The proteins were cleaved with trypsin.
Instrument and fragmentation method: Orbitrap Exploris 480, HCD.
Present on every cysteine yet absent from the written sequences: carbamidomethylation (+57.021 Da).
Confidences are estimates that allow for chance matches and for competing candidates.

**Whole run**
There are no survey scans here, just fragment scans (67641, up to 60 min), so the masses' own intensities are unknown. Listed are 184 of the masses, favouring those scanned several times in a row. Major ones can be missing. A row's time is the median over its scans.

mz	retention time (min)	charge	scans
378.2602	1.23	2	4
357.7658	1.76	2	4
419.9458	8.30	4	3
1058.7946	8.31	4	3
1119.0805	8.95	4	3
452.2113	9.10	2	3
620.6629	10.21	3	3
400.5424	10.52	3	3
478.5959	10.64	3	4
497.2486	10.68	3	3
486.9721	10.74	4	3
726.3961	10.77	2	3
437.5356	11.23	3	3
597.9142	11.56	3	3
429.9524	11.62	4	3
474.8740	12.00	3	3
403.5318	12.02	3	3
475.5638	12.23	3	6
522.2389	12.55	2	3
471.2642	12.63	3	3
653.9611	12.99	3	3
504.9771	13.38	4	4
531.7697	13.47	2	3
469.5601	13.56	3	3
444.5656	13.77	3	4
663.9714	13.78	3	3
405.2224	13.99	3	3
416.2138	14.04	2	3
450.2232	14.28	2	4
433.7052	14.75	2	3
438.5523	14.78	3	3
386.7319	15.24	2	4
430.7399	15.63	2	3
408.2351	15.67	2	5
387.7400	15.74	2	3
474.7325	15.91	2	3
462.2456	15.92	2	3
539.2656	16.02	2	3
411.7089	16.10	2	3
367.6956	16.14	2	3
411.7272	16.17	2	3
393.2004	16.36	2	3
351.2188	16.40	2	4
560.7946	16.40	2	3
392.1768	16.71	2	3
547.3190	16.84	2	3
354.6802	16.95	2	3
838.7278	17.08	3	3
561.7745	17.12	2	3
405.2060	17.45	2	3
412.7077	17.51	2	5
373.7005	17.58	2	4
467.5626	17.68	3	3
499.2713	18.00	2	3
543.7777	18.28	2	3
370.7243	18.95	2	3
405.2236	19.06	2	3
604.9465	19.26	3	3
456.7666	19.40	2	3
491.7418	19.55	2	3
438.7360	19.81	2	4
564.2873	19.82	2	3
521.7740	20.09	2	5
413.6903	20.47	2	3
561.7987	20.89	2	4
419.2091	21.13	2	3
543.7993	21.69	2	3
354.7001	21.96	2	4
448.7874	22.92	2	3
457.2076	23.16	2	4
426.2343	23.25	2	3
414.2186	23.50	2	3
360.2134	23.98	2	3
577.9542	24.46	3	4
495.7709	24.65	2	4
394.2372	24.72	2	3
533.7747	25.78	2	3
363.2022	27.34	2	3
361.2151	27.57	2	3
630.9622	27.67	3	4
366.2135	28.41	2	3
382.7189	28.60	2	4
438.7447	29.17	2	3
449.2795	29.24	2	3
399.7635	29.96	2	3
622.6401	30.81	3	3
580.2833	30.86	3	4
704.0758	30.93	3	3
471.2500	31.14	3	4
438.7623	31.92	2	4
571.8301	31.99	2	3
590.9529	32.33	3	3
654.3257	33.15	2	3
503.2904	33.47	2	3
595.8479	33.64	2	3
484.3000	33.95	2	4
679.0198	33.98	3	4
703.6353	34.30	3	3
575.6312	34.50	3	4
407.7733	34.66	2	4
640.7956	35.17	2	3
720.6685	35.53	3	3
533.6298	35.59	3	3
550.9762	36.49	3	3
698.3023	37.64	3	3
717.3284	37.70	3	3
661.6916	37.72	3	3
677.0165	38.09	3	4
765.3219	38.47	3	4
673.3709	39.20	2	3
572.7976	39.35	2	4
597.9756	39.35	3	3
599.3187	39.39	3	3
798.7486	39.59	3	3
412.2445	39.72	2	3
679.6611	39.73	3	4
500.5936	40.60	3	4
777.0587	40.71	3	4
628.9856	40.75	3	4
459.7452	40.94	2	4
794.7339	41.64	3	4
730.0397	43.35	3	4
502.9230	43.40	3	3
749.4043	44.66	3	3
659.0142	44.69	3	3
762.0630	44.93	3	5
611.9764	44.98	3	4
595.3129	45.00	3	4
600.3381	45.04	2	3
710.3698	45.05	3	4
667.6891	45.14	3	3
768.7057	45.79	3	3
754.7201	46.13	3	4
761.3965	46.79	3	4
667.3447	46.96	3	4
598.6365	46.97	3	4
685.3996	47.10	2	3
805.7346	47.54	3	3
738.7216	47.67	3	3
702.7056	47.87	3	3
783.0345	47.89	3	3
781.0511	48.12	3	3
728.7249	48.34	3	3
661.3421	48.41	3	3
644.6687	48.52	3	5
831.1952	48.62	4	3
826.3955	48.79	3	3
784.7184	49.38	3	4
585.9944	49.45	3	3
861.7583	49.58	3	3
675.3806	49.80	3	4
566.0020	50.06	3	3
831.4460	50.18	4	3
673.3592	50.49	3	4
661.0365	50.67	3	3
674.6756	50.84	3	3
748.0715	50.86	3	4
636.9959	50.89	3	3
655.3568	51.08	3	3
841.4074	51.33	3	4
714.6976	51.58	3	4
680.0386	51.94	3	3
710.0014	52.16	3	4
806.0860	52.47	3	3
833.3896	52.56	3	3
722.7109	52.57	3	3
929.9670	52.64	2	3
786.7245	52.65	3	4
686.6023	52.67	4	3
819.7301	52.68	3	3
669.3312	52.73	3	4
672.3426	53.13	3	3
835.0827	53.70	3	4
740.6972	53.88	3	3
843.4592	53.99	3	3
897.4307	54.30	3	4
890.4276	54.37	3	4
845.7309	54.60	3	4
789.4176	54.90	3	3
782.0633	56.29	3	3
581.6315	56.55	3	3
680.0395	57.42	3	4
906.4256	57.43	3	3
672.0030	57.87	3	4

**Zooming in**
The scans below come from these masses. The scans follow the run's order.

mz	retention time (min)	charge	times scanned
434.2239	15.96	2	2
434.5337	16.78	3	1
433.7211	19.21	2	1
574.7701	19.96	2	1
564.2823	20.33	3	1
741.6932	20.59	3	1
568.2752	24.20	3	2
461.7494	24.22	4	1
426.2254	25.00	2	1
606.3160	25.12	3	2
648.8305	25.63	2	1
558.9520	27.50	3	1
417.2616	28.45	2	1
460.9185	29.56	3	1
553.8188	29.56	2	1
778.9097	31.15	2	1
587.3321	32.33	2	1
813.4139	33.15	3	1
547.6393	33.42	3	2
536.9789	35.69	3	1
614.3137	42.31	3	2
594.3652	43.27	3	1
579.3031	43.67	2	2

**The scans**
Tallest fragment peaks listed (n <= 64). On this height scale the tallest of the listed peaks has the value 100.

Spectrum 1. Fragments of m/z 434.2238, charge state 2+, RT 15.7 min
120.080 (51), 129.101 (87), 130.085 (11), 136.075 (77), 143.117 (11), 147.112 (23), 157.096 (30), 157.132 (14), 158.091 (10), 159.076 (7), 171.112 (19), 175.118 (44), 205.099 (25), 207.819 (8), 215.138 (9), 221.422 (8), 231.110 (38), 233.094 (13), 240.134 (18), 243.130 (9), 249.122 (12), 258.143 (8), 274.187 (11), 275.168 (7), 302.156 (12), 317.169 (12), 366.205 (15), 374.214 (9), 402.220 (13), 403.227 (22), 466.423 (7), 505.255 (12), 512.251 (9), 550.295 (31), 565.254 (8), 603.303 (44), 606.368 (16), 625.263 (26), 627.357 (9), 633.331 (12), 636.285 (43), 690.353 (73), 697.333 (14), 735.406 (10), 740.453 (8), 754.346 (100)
Plausible peptides:
1. IGM(+15.99)FGAQK (99%)
What each peak is: 120.080 [immonium F], 129.101 [y1-H2O], 130.085 [y1-NH3], 143.117 [a2], 147.112 [y1], 171.112 [b2], 258.143 [y2-NH3], 275.168 [y2], 402.220 [precursor-CH4SO++], 403.227 [y4], 550.295 [y5], 633.331 [y6-CH4SO], 690.353 [y7-CH4SO], 697.333 [y6], 754.346 [y7]

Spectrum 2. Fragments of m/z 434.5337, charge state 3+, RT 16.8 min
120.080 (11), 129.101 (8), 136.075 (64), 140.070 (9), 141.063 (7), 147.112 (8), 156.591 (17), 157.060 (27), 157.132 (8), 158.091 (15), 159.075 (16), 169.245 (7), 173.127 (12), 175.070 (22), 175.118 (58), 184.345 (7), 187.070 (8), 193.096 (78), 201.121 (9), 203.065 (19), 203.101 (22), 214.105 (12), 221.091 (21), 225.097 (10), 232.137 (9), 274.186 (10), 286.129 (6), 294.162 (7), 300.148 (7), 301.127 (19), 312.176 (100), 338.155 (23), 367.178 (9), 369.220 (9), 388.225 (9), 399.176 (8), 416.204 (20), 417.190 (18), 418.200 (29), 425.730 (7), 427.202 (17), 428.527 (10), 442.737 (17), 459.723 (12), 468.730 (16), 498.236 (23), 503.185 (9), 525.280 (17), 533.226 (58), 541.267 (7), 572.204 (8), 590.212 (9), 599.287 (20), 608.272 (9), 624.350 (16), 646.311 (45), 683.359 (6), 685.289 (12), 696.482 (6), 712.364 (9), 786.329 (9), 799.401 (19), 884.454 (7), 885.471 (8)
Plausible peptides:
1. SDYHSLTADHR (99%)
What each peak is: 136.075 [immonium Y], 156.591 [y2++], 158.091 [y1-NH3], 159.075 [AD-CO internal], 173.127 [SL-CO internal], 175.070 [a2], 175.118 [y1], 187.070 [AD internal], 201.121 [SL internal], 203.065 [b2], 214.105 [y3++], 225.097 [HS internal], 300.148 [y5++], 301.127 [YH internal], 312.176 [y2], 367.178 [y9+++], 427.202 [y3], 428.527 [precursor-H2O+++], 459.723 [y8-H2O++], 468.730 [y8++], 498.236 [y4], 503.185 [b4], 572.204 [b5-H2O], 590.212 [b5], 599.287 [y5], 685.289 [b6-H2O], 712.364 [y6], 786.329 [b7-H2O], 799.401 [y7]

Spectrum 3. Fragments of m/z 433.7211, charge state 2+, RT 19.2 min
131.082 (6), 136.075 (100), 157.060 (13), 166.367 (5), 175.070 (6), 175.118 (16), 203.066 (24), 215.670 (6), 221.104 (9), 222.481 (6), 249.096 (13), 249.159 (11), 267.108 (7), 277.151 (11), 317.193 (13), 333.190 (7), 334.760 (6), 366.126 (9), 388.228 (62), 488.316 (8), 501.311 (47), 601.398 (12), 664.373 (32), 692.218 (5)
Plausible peptides:
1. SDYLAAAR (99%)
What each peak is: 136.075 [immonium Y], 175.070 [a2], 175.118 [y1], 203.066 [b2], 249.159 [YL-CO internal], 277.151 [YL internal], 317.193 [y3], 366.126 [b3], 388.228 [y4], 501.311 [y5], 664.373 [y6]

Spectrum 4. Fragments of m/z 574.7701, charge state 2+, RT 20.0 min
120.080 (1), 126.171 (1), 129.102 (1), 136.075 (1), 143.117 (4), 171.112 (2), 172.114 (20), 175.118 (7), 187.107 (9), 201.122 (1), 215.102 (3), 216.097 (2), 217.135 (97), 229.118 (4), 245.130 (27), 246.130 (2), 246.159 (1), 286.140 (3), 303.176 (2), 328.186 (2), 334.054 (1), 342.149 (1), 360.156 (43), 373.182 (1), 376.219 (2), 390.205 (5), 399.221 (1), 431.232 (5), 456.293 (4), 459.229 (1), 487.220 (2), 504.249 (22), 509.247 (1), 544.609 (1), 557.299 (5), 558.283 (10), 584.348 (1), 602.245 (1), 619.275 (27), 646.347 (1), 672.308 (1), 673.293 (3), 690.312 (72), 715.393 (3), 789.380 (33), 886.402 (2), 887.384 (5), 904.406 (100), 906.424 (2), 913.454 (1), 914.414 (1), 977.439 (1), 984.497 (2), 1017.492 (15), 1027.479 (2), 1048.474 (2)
Plausible peptides:
1. MLDVADNSGAR (99%)
What each peak is: 143.117 [VA-CO internal], 171.112 [VA internal], 175.118 [y1], 187.107 [DV-CO internal], 201.122 [LD-CO internal], 215.102 [DV internal], 216.097 [SGA internal], 217.135 [a2], 229.118 [LD internal], 245.130 [b2], 286.140 [DVA internal], 303.176 [y3], 328.186 [LDV internal], 342.149 [b3-H2O], 360.156 [b3], 373.182 [y4-NH3], 390.205 [y4], 399.221 [LDVA internal], 431.232 [a4], 459.229 [b4], 487.220 [y5-NH3], 504.249 [y5], 509.247 [y10++], 602.245 [y6-NH3], 619.275 [y6], 672.308 [y7-H2O], 690.312 [y7], 789.380 [y8], 886.402 [y9-H2O], 887.384 [y9-NH3], 904.406 [y9], 1017.492 [y10]

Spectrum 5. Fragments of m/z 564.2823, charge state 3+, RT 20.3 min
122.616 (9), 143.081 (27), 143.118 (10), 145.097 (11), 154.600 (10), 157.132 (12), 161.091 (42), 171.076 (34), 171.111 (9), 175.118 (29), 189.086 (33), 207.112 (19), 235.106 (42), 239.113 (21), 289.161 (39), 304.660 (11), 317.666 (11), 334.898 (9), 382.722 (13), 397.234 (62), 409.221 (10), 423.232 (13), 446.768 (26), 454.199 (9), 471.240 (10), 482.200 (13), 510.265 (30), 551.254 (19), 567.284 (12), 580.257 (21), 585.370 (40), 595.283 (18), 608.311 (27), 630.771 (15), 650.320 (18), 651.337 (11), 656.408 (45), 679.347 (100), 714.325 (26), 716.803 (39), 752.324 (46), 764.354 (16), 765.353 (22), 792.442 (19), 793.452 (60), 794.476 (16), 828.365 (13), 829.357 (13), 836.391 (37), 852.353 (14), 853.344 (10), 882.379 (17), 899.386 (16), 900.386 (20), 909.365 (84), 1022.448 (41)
Plausible peptides:
1. AVTHAQAIANGM(+15.99)SFTR (99%)
What each peak is: 143.118 [a2], 171.111 [b2], 175.118 [y1], 304.660 [b6++], 409.221 [b4], 423.232 [y3], 510.265 [y4], 608.311 [b6], 650.320 [y6-CH4SO], 679.347 [b7], 714.325 [y6], 792.442 [b8], 828.365 [y7], 882.379 [y8-NH3], 899.386 [y8]

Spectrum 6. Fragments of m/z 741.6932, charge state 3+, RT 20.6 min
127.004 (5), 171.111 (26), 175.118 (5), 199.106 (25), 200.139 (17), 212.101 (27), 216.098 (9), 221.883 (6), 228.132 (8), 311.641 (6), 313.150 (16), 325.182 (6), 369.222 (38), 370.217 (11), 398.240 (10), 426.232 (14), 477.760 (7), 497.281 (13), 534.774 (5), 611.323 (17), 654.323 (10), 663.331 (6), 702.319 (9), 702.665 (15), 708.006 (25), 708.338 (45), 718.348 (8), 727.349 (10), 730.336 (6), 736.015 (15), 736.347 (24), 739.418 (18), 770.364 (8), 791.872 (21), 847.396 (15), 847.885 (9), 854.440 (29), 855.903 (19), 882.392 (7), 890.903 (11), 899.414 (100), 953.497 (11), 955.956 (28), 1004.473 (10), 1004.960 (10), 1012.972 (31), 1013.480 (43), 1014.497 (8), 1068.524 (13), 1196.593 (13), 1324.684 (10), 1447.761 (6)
Plausible peptides:
1. TPNLSQEEQQDVDKNQPPR (99%)
What each peak is: 171.111 [a2], 175.118 [y1], 199.106 [b2], 200.139 [NL-CO internal], 212.101 [PN internal], 216.098 [SQ internal], 228.132 [NL internal], 313.150 [b3], 369.222 [y3], 370.217 [y6++], 398.240 [a4], 426.232 [b4], 497.281 [y4], 534.774 [y9++], 611.323 [y5], 654.323 [y11-NH3++], 708.006 [y18+++], 708.338 [y18+++ isotope], 718.348 [y12-H2O++], 727.349 [y12++], 736.015 [precursor-NH3+++], 736.347 [precursor-NH3+++ isotope], 739.418 [y6], 770.364 [b7], 791.872 [y13++], 847.396 [y14-NH3++], 854.440 [y7], 855.903 [y14++], 882.392 [b8-NH3], 890.903 [y15-NH3++], 899.414 [b8], 953.497 [y8], 955.956 [y16++], 1004.473 [y17-NH3++], 1012.972 [y17++], 1013.480 [y17++ isotope], 1068.524 [y9], 1196.593 [y10]

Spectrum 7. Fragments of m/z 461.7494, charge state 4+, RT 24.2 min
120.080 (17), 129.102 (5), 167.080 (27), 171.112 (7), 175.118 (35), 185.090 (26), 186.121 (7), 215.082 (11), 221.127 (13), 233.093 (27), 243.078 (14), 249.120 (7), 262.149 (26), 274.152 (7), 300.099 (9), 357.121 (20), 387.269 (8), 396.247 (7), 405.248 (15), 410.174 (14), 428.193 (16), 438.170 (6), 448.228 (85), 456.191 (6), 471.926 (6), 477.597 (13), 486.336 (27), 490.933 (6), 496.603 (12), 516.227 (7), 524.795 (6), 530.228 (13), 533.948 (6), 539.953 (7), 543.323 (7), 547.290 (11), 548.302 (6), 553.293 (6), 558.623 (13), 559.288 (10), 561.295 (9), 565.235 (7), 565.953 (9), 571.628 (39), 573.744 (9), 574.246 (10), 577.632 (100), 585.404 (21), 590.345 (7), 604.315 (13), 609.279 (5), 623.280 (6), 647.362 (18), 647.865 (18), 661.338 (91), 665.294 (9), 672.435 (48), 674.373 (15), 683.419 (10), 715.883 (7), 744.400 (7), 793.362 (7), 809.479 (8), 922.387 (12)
Plausible peptides:
1. IGGEGHNLQEHSVVLVR (99%)
What each peak is: 171.112 [b2], 175.118 [y1], 387.269 [y3], 396.247 [y7-H2O++], 405.248 [y7++], 438.170 [EGHN internal], 477.597 [y12+++], 486.336 [y4], 496.603 [y13+++], 524.795 [y9-H2O++], 558.623 [y15+++], 577.632 [y16+++], 585.404 [y5], 590.345 [y10++], 647.362 [y11++], 647.865 [y11++ isotope], 665.294 [b7], 672.435 [y6], 744.400 [y13++]

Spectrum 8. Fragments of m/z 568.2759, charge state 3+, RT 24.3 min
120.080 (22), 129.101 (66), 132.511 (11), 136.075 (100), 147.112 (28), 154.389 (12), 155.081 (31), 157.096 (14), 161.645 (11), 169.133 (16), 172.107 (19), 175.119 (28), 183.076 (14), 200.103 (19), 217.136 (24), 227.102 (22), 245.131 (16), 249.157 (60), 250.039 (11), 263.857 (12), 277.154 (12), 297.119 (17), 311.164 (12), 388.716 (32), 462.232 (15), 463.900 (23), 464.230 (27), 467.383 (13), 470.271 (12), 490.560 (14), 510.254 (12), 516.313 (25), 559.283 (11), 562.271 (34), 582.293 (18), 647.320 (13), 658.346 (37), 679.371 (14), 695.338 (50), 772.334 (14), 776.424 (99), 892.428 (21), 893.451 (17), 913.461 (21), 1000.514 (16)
Plausible peptides:
1. QANPEYSHPYLVER (99%)
What each peak is: 136.075 [immonium Y], 172.107 [a2], 175.119 [y1], 183.076 [b2-NH3], 200.103 [b2], 227.102 [PE internal], 249.157 [YL-CO internal], 277.154 [YL internal], 297.119 [b3-NH3], 388.716 [y6++], 516.313 [y4], 562.271 [precursor-H2O+++], 582.293 [y9++], 679.371 [y5], 695.338 [y11++], 776.424 [y6], 1000.514 [y8]

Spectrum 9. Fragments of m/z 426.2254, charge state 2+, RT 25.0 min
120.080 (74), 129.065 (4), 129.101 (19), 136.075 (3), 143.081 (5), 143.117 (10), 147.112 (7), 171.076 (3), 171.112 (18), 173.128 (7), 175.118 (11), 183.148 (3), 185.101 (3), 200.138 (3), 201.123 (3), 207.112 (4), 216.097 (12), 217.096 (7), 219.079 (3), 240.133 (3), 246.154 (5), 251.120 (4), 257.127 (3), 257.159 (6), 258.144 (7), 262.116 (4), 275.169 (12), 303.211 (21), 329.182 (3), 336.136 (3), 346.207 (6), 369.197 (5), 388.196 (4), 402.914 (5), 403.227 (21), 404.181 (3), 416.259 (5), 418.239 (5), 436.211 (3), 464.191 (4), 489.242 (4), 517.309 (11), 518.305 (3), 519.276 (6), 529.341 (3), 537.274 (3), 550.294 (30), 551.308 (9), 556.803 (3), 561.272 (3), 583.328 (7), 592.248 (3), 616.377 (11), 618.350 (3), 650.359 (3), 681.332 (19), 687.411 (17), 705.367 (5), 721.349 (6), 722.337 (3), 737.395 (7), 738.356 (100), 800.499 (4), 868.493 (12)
Relative to scan 1, the neutral mass is about 16.00 Da lighter. Shared peaks include that scan's b2, y1, y2, y4 and y5. Moved by the same mass: that scan's y6 to 681.332, y7 to 738.356.
Plausible peptides:
1. IGMFGAQK (99%)
What each peak is: 120.080 [immonium F], 129.065 [GA internal], 129.101 [y1-H2O], 143.117 [a2], 147.112 [y1], 171.112 [b2], 257.159 [y2-H2O], 258.144 [y2-NH3], 275.169 [y2], 329.182 [y3-NH3], 336.136 [GMF internal], 346.207 [y3], 403.227 [y4], 550.294 [y5], 681.332 [y6], 738.356 [y7]
Looks chimeric with: FNTNIAVVDKR, charge 3, m/z 426.24; its peaks: 175.118 [y1], 262.116 [b2], 303.211 [y2], 418.239 [y3], 517.309 [y4], 616.377 [y5], 687.411 [y6], 800.499 [y7]

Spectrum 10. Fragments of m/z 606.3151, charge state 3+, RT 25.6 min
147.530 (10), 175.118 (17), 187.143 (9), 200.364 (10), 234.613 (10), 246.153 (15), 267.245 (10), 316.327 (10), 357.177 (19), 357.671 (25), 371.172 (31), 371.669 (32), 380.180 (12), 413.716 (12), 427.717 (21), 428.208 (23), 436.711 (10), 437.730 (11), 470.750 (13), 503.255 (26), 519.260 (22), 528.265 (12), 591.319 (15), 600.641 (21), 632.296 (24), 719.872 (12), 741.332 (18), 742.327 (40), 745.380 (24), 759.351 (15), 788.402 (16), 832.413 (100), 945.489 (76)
Plausible peptides:
1. QLHNEHILSLEQEAR (99%)
What each peak is: 175.118 [y1], 246.153 [y2], 371.172 [b6-H2O++], 371.669 [b6-NH3++], 380.180 [b6++], 427.717 [b7-H2O++], 428.208 [b7-NH3++], 503.255 [y4], 528.265 [b9-NH3++], 600.641 [precursor-NH3+++], 632.296 [y5], 719.872 [y12++], 741.332 [b6-H2O], 742.327 [b6-NH3], 745.380 [y6], 759.351 [b6], 788.402 [y13++], 832.413 [y7], 945.489 [y8]

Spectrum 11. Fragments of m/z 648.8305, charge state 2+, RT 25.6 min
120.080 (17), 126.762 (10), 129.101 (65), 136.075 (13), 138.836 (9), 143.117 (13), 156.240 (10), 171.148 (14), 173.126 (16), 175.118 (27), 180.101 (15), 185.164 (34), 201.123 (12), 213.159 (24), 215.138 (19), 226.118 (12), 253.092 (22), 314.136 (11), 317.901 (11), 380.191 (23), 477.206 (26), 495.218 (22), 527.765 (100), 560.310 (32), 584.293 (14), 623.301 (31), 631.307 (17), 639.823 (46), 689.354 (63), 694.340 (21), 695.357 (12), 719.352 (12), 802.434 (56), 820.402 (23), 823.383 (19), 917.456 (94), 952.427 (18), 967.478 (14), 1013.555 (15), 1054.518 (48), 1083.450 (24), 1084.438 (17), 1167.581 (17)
Plausible peptides:
1. ELHDIEASLNR (99%)
What each peak is: 173.126 [SL-CO internal], 175.118 [y1], 201.123 [SL internal], 215.138 [a2], 253.092 [HD internal], 380.191 [b3], 477.206 [b4-H2O], 495.218 [b4], 527.765 [y9++], 560.310 [y5], 639.823 [precursor-H2O++], 689.354 [y6], 802.434 [y7], 917.456 [y8], 1054.518 [y9]

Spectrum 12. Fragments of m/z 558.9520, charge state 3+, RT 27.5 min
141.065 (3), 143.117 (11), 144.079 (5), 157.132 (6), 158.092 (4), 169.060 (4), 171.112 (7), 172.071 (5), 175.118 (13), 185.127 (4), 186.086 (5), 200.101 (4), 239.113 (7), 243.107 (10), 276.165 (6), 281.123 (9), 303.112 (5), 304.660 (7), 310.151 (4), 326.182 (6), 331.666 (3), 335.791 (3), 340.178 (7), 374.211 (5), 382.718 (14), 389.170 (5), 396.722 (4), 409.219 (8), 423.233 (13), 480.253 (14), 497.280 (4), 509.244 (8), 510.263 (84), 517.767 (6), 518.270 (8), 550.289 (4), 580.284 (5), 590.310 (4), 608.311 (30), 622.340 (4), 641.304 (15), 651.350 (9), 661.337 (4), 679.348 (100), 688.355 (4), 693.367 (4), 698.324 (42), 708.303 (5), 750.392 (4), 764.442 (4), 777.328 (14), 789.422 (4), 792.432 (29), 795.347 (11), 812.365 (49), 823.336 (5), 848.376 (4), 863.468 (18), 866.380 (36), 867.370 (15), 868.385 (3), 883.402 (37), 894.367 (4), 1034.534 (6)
Compared with scan 5, this peptide measures about 15.99 Da lighter. Shared peaks include that scan's b4, b6, b6++, b7, b8, y1, y3 and y4. Moved by the same mass: scan 5's y6 to 698.324, y7 to 812.365, y8 to 883.402.
Plausible peptides:
1. AVTHAQAIANGMSFTR (99%)
What each peak is: 143.117 [a2], 157.132 [AI-CO internal], 158.092 [y1-NH3], 171.112 [b2], 172.071 [NG internal], 175.118 [y1], 185.127 [AI internal], 186.086 [AN internal], 200.101 [AQ internal], 239.113 [TH internal], 243.107 [ANG internal], 276.165 [y2], 303.112 [NGM internal], 304.660 [b6++], 310.151 [THA internal], 331.666 [b7-NH3++], 340.178 [b7++], 396.722 [b8++], 409.219 [b4], 423.233 [y3], 480.253 [b5], 510.263 [y4], 517.767 [b11++], 518.270 [b11++ isotope], 608.311 [b6], 641.304 [y5], 651.350 [a7], 661.337 [b7-H2O], 679.348 [b7], 698.324 [y6], 792.432 [b8], 795.347 [y7-NH3], 812.365 [y7], 863.468 [b9], 866.380 [y8-NH3], 883.402 [y8], 1034.534 [b11]

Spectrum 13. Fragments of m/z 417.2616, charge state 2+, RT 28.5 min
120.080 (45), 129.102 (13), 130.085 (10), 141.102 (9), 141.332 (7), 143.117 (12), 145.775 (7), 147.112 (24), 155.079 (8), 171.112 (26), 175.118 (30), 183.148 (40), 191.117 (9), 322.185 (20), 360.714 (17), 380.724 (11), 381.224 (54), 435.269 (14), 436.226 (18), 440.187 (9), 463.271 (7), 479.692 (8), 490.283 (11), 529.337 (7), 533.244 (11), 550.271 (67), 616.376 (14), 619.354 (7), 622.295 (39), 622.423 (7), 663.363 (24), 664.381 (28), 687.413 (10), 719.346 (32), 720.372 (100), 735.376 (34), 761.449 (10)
Plausible peptides: no reliable match

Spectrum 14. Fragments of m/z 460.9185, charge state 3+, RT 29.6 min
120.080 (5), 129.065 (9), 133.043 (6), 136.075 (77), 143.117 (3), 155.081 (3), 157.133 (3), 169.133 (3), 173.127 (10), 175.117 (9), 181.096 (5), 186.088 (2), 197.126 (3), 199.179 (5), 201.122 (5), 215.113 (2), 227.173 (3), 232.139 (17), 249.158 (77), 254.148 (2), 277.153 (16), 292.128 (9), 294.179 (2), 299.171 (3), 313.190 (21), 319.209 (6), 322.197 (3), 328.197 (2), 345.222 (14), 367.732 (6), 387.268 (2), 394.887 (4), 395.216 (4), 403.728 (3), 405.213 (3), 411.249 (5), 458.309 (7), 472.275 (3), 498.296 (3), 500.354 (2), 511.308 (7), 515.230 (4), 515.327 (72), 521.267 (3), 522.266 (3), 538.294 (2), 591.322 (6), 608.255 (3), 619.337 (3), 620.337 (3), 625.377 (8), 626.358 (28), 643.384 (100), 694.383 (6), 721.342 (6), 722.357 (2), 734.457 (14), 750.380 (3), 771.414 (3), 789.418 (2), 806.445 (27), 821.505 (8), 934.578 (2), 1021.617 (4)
Plausible peptides:
1. AGACSLSPHIVLR (90%)
What each peak is: 129.065 [b2], 133.043 [immonium C(cam)], 175.117 [y1], 319.209 [y5++], 367.732 [y6++], 387.268 [y3], 411.249 [y7++], 500.354 [y4], 511.308 [y9++], 591.322 [y10++], 734.457 [y6], 821.505 [y7], 934.578 [y8], 1021.617 [y9]

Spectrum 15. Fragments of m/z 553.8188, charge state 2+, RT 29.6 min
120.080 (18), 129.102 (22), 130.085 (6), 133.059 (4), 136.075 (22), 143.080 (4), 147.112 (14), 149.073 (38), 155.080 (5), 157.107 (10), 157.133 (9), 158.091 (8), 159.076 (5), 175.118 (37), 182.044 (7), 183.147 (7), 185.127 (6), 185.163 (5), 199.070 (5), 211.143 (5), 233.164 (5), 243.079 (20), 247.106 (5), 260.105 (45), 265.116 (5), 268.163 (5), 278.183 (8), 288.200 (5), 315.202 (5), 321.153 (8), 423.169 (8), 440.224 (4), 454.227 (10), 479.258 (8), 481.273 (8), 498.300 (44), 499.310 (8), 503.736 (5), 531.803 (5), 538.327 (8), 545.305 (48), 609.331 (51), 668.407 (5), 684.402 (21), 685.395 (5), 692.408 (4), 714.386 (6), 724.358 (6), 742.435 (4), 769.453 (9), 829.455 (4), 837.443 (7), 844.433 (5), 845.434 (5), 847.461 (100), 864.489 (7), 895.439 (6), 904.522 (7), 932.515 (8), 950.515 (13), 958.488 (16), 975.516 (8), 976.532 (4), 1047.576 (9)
Plausible peptides:
1. RLIDLGTYR (99%)
What each peak is: 136.075 [immonium Y], 157.107 [y1-H2O], 158.091 [y1-NH3], 175.118 [y1], 321.153 [y2-NH3], 481.273 [b4-NH3], 498.300 [b4], 545.305 [precursor-NH3++], 609.331 [y5], 668.407 [b6], 724.358 [y6], 769.453 [b7], 837.443 [y7], 904.522 [a8], 932.515 [b8]

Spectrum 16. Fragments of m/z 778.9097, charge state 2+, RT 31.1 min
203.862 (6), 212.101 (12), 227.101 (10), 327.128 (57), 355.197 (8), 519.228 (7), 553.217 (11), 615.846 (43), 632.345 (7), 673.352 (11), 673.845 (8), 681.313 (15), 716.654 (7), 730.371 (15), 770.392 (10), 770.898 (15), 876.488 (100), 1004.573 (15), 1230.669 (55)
Plausible peptides:
1. PNDPEKPFVTSGIR (90%)
What each peak is: 212.101 [b2], 227.101 [PE internal], 327.128 [b3], 355.197 [PEK internal], 553.217 [b5], 615.846 [y11++], 673.352 [y12++], 681.313 [b6], 730.371 [y13++], 770.392 [precursor-NH3++], 770.898 [precursor-NH3++ isotope], 876.488 [y8], 1004.573 [y9], 1230.669 [y11]

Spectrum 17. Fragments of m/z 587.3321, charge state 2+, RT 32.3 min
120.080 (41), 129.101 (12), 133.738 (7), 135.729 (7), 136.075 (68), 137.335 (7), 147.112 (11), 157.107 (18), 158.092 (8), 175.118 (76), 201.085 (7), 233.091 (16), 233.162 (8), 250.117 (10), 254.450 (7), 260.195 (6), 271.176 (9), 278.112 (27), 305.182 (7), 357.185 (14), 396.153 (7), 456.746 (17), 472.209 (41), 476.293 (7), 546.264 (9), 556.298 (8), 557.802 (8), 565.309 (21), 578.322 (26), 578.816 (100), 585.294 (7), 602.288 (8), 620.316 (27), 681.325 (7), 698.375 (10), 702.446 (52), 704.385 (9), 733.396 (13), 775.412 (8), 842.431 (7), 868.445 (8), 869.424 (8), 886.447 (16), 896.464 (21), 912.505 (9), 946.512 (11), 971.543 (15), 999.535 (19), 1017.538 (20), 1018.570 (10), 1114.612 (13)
Plausible peptides:
1. RAEDLLSTLR (99%)
What each peak is: 157.107 [y1-H2O], 158.092 [y1-NH3], 175.118 [y1], 201.085 [AE internal], 271.176 [y2-NH3], 357.185 [b3], 472.209 [b4], 578.322 [precursor-H2O++], 578.816 [precursor-NH3++], 585.294 [b5], 698.375 [b6], 702.446 [y6], 868.445 [b8-H2O], 869.424 [b8-NH3], 886.447 [b8], 946.512 [y8], 971.543 [a9], 999.535 [b9], 1017.538 [y9]

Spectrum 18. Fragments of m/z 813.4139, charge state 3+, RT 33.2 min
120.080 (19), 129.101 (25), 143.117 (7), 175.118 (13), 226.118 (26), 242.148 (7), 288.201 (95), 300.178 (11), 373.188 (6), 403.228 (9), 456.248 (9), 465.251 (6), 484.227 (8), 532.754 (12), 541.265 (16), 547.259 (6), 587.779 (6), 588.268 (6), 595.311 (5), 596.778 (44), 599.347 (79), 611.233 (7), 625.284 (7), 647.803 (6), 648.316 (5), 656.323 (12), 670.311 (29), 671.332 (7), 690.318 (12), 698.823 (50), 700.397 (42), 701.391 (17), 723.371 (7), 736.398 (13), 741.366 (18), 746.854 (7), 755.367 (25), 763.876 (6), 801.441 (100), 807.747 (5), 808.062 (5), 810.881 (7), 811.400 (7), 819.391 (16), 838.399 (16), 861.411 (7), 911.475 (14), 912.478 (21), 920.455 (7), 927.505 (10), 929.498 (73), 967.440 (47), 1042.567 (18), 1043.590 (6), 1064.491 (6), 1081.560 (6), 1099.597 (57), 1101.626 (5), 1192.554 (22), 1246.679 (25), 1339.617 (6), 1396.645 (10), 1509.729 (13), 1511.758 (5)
Plausible peptides:
1. VKETHQDEPQFGLQTTPVDLR (99%)
What each peak is: 120.080 [immonium F], 175.118 [y1], 226.118 [PQ internal], 242.148 [LQ internal], 288.201 [y2], 300.178 [y5++], 403.228 [y3], 456.248 [y8-H2O++], 465.251 [y8++], 484.227 [b8++], 532.754 [b9++], 587.779 [b10-H2O++], 588.268 [b10-NH3++], 595.311 [b5], 596.778 [b10++], 599.347 [y5], 670.311 [b11++], 690.318 [b12-NH3++], 698.823 [b12++], 700.397 [y6], 723.371 [b6], 736.398 [y13++], 746.854 [b13-NH3++], 755.367 [b13++], 801.441 [y7], 807.747 [precursor-NH3+++], 810.881 [b14-NH3++], 819.391 [b14++], 838.399 [b7], 861.411 [b15-NH3++], 911.475 [y8-H2O], 912.478 [y8-NH3], 920.455 [b16++], 929.498 [y8], 967.440 [b8], 1042.567 [y9], 1064.491 [b9], 1099.597 [y10], 1192.554 [b10], 1246.679 [y11], 1339.617 [b11], 1396.645 [b12], 1509.729 [b13]

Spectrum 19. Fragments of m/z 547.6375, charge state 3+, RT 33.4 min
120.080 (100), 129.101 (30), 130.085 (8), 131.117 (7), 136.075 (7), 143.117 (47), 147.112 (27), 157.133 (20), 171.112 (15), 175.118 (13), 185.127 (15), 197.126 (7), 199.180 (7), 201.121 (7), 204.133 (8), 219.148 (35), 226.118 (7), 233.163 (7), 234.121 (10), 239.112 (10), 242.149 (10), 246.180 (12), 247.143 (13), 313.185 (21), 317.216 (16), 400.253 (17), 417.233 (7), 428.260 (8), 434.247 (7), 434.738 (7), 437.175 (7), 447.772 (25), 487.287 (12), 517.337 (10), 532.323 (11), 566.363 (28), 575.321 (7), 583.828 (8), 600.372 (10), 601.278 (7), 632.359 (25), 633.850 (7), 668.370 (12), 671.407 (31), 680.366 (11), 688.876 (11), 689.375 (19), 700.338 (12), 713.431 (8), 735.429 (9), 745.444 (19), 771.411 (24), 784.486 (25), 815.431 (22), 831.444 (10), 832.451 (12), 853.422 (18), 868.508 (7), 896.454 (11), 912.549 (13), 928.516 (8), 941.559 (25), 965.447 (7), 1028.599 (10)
Plausible peptides:
1. VFQTHSPVIDSIAVK (99%)
What each peak is: 120.080 [immonium F], 129.101 [y1-H2O], 130.085 [y1-NH3], 147.112 [y1], 219.148 [a2], 246.180 [y2], 247.143 [b2], 317.216 [y3], 517.337 [y5], 632.359 [y6], 633.850 [y12++], 688.876 [y13-H2O++], 689.375 [y13-H2O++ isotope], 700.338 [b6], 745.444 [y7], 771.411 [y14++], 896.454 [b8], 941.559 [y9], 1028.599 [y10]

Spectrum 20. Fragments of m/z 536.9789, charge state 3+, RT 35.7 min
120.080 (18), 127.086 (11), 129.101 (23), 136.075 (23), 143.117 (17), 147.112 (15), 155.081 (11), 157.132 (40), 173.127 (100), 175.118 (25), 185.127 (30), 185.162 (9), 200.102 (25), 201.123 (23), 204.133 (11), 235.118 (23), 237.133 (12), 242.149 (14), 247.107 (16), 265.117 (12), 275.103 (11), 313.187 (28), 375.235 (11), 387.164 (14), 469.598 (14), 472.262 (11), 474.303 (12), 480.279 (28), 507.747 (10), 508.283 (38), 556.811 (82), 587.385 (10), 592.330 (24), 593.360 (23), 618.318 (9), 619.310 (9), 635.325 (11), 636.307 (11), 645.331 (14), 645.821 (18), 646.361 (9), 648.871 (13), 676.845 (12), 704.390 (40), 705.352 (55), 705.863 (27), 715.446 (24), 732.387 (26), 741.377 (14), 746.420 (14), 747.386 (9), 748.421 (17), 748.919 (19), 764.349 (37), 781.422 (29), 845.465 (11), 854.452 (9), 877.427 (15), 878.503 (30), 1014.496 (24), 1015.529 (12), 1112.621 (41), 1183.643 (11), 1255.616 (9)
Plausible peptides:
1. IAQLAPHYQLVLSR (99%)
What each peak is: 136.075 [immonium Y], 157.132 [a2], 175.118 [y1], 185.127 [b2], 313.187 [b3], 375.235 [y3], 474.303 [y4], 480.279 [b5-NH3], 508.283 [y8++], 556.811 [y9++], 587.385 [y5], 592.330 [y10++], 648.871 [y11++], 704.390 [y12-NH3++], 715.446 [y6], 748.421 [y13++], 748.919 [y13++ isotope], 878.503 [y7], 1112.621 [y9], 1183.643 [y10]

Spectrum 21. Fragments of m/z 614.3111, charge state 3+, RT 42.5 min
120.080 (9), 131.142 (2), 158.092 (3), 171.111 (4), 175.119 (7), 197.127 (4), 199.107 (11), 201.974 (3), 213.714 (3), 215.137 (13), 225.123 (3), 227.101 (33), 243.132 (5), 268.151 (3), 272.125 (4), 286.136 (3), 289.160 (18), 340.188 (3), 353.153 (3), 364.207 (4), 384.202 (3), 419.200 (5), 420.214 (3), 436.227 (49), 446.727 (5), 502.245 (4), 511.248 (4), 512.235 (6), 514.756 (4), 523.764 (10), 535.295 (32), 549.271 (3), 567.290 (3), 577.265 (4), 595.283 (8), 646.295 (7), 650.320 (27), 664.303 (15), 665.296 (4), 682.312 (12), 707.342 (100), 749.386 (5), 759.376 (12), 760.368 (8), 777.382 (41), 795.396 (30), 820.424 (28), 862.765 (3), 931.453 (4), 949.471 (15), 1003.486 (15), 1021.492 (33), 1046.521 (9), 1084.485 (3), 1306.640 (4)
Plausible peptides:
1. ELTNHSLPEIGDVFGGR (99%)
What each peak is: 120.080 [immonium F], 158.092 [y1-NH3], 171.111 [IG internal], 175.119 [y1], 199.107 [PE-CO internal], 215.137 [a2], 225.123 [b2-H2O], 227.101 [PE internal], 243.132 [b2], 268.151 [y5++], 272.125 [GDV internal], 286.136 [IGD internal], 289.160 [y3], 353.153 [TNH internal], 419.200 [y4-NH3], 436.227 [y4], 446.727 [b8++], 502.245 [b9-H2O++], 511.248 [b9++], 512.235 [PEIGD internal], 514.756 [y10-H2O++], 523.764 [y10++], 535.295 [y5], 577.265 [b5-H2O], 595.283 [b5], 650.320 [y6], 664.303 [b6-H2O], 682.312 [b6], 707.342 [y7], 777.382 [b7-H2O], 795.396 [b7], 820.424 [y8], 931.453 [y9-H2O], 949.471 [y9], 1003.486 [b9-H2O], 1021.492 [b9], 1046.521 [y10]

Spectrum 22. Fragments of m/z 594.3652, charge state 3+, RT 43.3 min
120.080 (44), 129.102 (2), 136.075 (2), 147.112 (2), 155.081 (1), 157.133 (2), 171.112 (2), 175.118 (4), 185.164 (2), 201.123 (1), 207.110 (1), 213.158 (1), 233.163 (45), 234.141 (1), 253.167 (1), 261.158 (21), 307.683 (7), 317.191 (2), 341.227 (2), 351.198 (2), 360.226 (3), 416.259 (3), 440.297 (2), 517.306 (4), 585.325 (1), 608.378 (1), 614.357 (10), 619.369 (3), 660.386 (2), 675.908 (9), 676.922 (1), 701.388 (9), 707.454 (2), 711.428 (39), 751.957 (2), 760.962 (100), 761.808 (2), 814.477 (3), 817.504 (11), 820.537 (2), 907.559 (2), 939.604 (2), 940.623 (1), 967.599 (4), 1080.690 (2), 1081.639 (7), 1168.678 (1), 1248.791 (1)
Plausible peptides:
1. FLVALRPGIISPTVAAR (99%)
What each peak is: 120.080 [immonium F], 155.081 [PG internal], 171.112 [VA internal], 175.118 [y1], 185.164 [LV-CO internal], 201.123 [IS internal], 213.158 [LV internal], 233.163 [a2], 261.158 [b2], 307.683 [y6++], 317.191 [y3], 341.227 [ALR internal], 351.198 [y7++], 360.226 [b3], 416.259 [y4], 440.297 [VALR internal], 517.306 [y5], 614.357 [y6], 619.369 [y12++], 675.908 [y13++], 701.388 [y7], 711.428 [y14++], 751.957 [y15-H2O++], 760.962 [y15++], 814.477 [y8], 817.504 [y16++], 939.604 [a9], 967.599 [b9], 1080.690 [b10], 1081.639 [y11]

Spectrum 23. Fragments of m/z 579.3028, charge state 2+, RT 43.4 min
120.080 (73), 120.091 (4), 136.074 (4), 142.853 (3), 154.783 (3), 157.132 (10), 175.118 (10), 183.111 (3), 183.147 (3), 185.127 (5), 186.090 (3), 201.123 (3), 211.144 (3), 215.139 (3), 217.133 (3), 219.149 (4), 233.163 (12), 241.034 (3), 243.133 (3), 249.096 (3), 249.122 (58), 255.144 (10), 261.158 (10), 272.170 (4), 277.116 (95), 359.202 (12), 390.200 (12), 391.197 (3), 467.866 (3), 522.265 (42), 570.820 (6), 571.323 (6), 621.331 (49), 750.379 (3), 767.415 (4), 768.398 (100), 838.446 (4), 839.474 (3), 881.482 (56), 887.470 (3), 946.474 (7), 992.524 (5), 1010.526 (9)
Plausible peptides:
1. FEIFVYSPR (99%)
What each peak is: 120.080 [immonium F], 136.074 [immonium Y], 175.118 [y1], 215.139 [EI-CO internal], 233.163 [IF-CO internal], 243.133 [EI internal], 249.122 [a2], 255.144 [y2-NH3], 261.158 [IF internal], 272.170 [y2], 277.116 [b2], 359.202 [y3], 390.200 [b3], 522.265 [y4], 621.331 [y5], 768.398 [y6], 881.482 [y7], 1010.526 [y8]

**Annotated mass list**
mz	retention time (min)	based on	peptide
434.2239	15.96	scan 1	IGM(+15.99)FGAQK
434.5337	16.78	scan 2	SDYHSLTADHR
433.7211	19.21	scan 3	SDYLAAAR
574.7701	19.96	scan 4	MLDVADNSGAR
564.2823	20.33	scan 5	AVTHAQAIANGM(+15.99)SFTR
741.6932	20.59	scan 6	TPNLSQEEQQDVDKNQPPR
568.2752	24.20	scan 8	QANPEYSHPYLVER
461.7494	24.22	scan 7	IGGEGHNLQEHSVVLVR
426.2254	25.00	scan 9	IGMFGAQK
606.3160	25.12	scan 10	QLHNEHILSLEQEAR
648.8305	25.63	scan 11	ELHDIEASLNR
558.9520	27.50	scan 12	AVTHAQAIANGMSFTR
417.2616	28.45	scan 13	no label
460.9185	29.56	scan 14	AGACSLSPHIVLR
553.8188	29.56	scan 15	RLIDLGTYR
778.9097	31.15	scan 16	PNDPEKPFVTSGIR
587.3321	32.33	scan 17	RAEDLLSTLR
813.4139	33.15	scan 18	VKETHQDEPQFGLQTTPVDLR
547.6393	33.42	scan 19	VFQTHSPVIDSIAVK
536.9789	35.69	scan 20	IAQLAPHYQLVLSR
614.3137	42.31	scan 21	ELTNHSLPEIGDVFGGR
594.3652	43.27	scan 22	FLVALRPGIISPTVAAR
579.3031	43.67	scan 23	FEIFVYSPR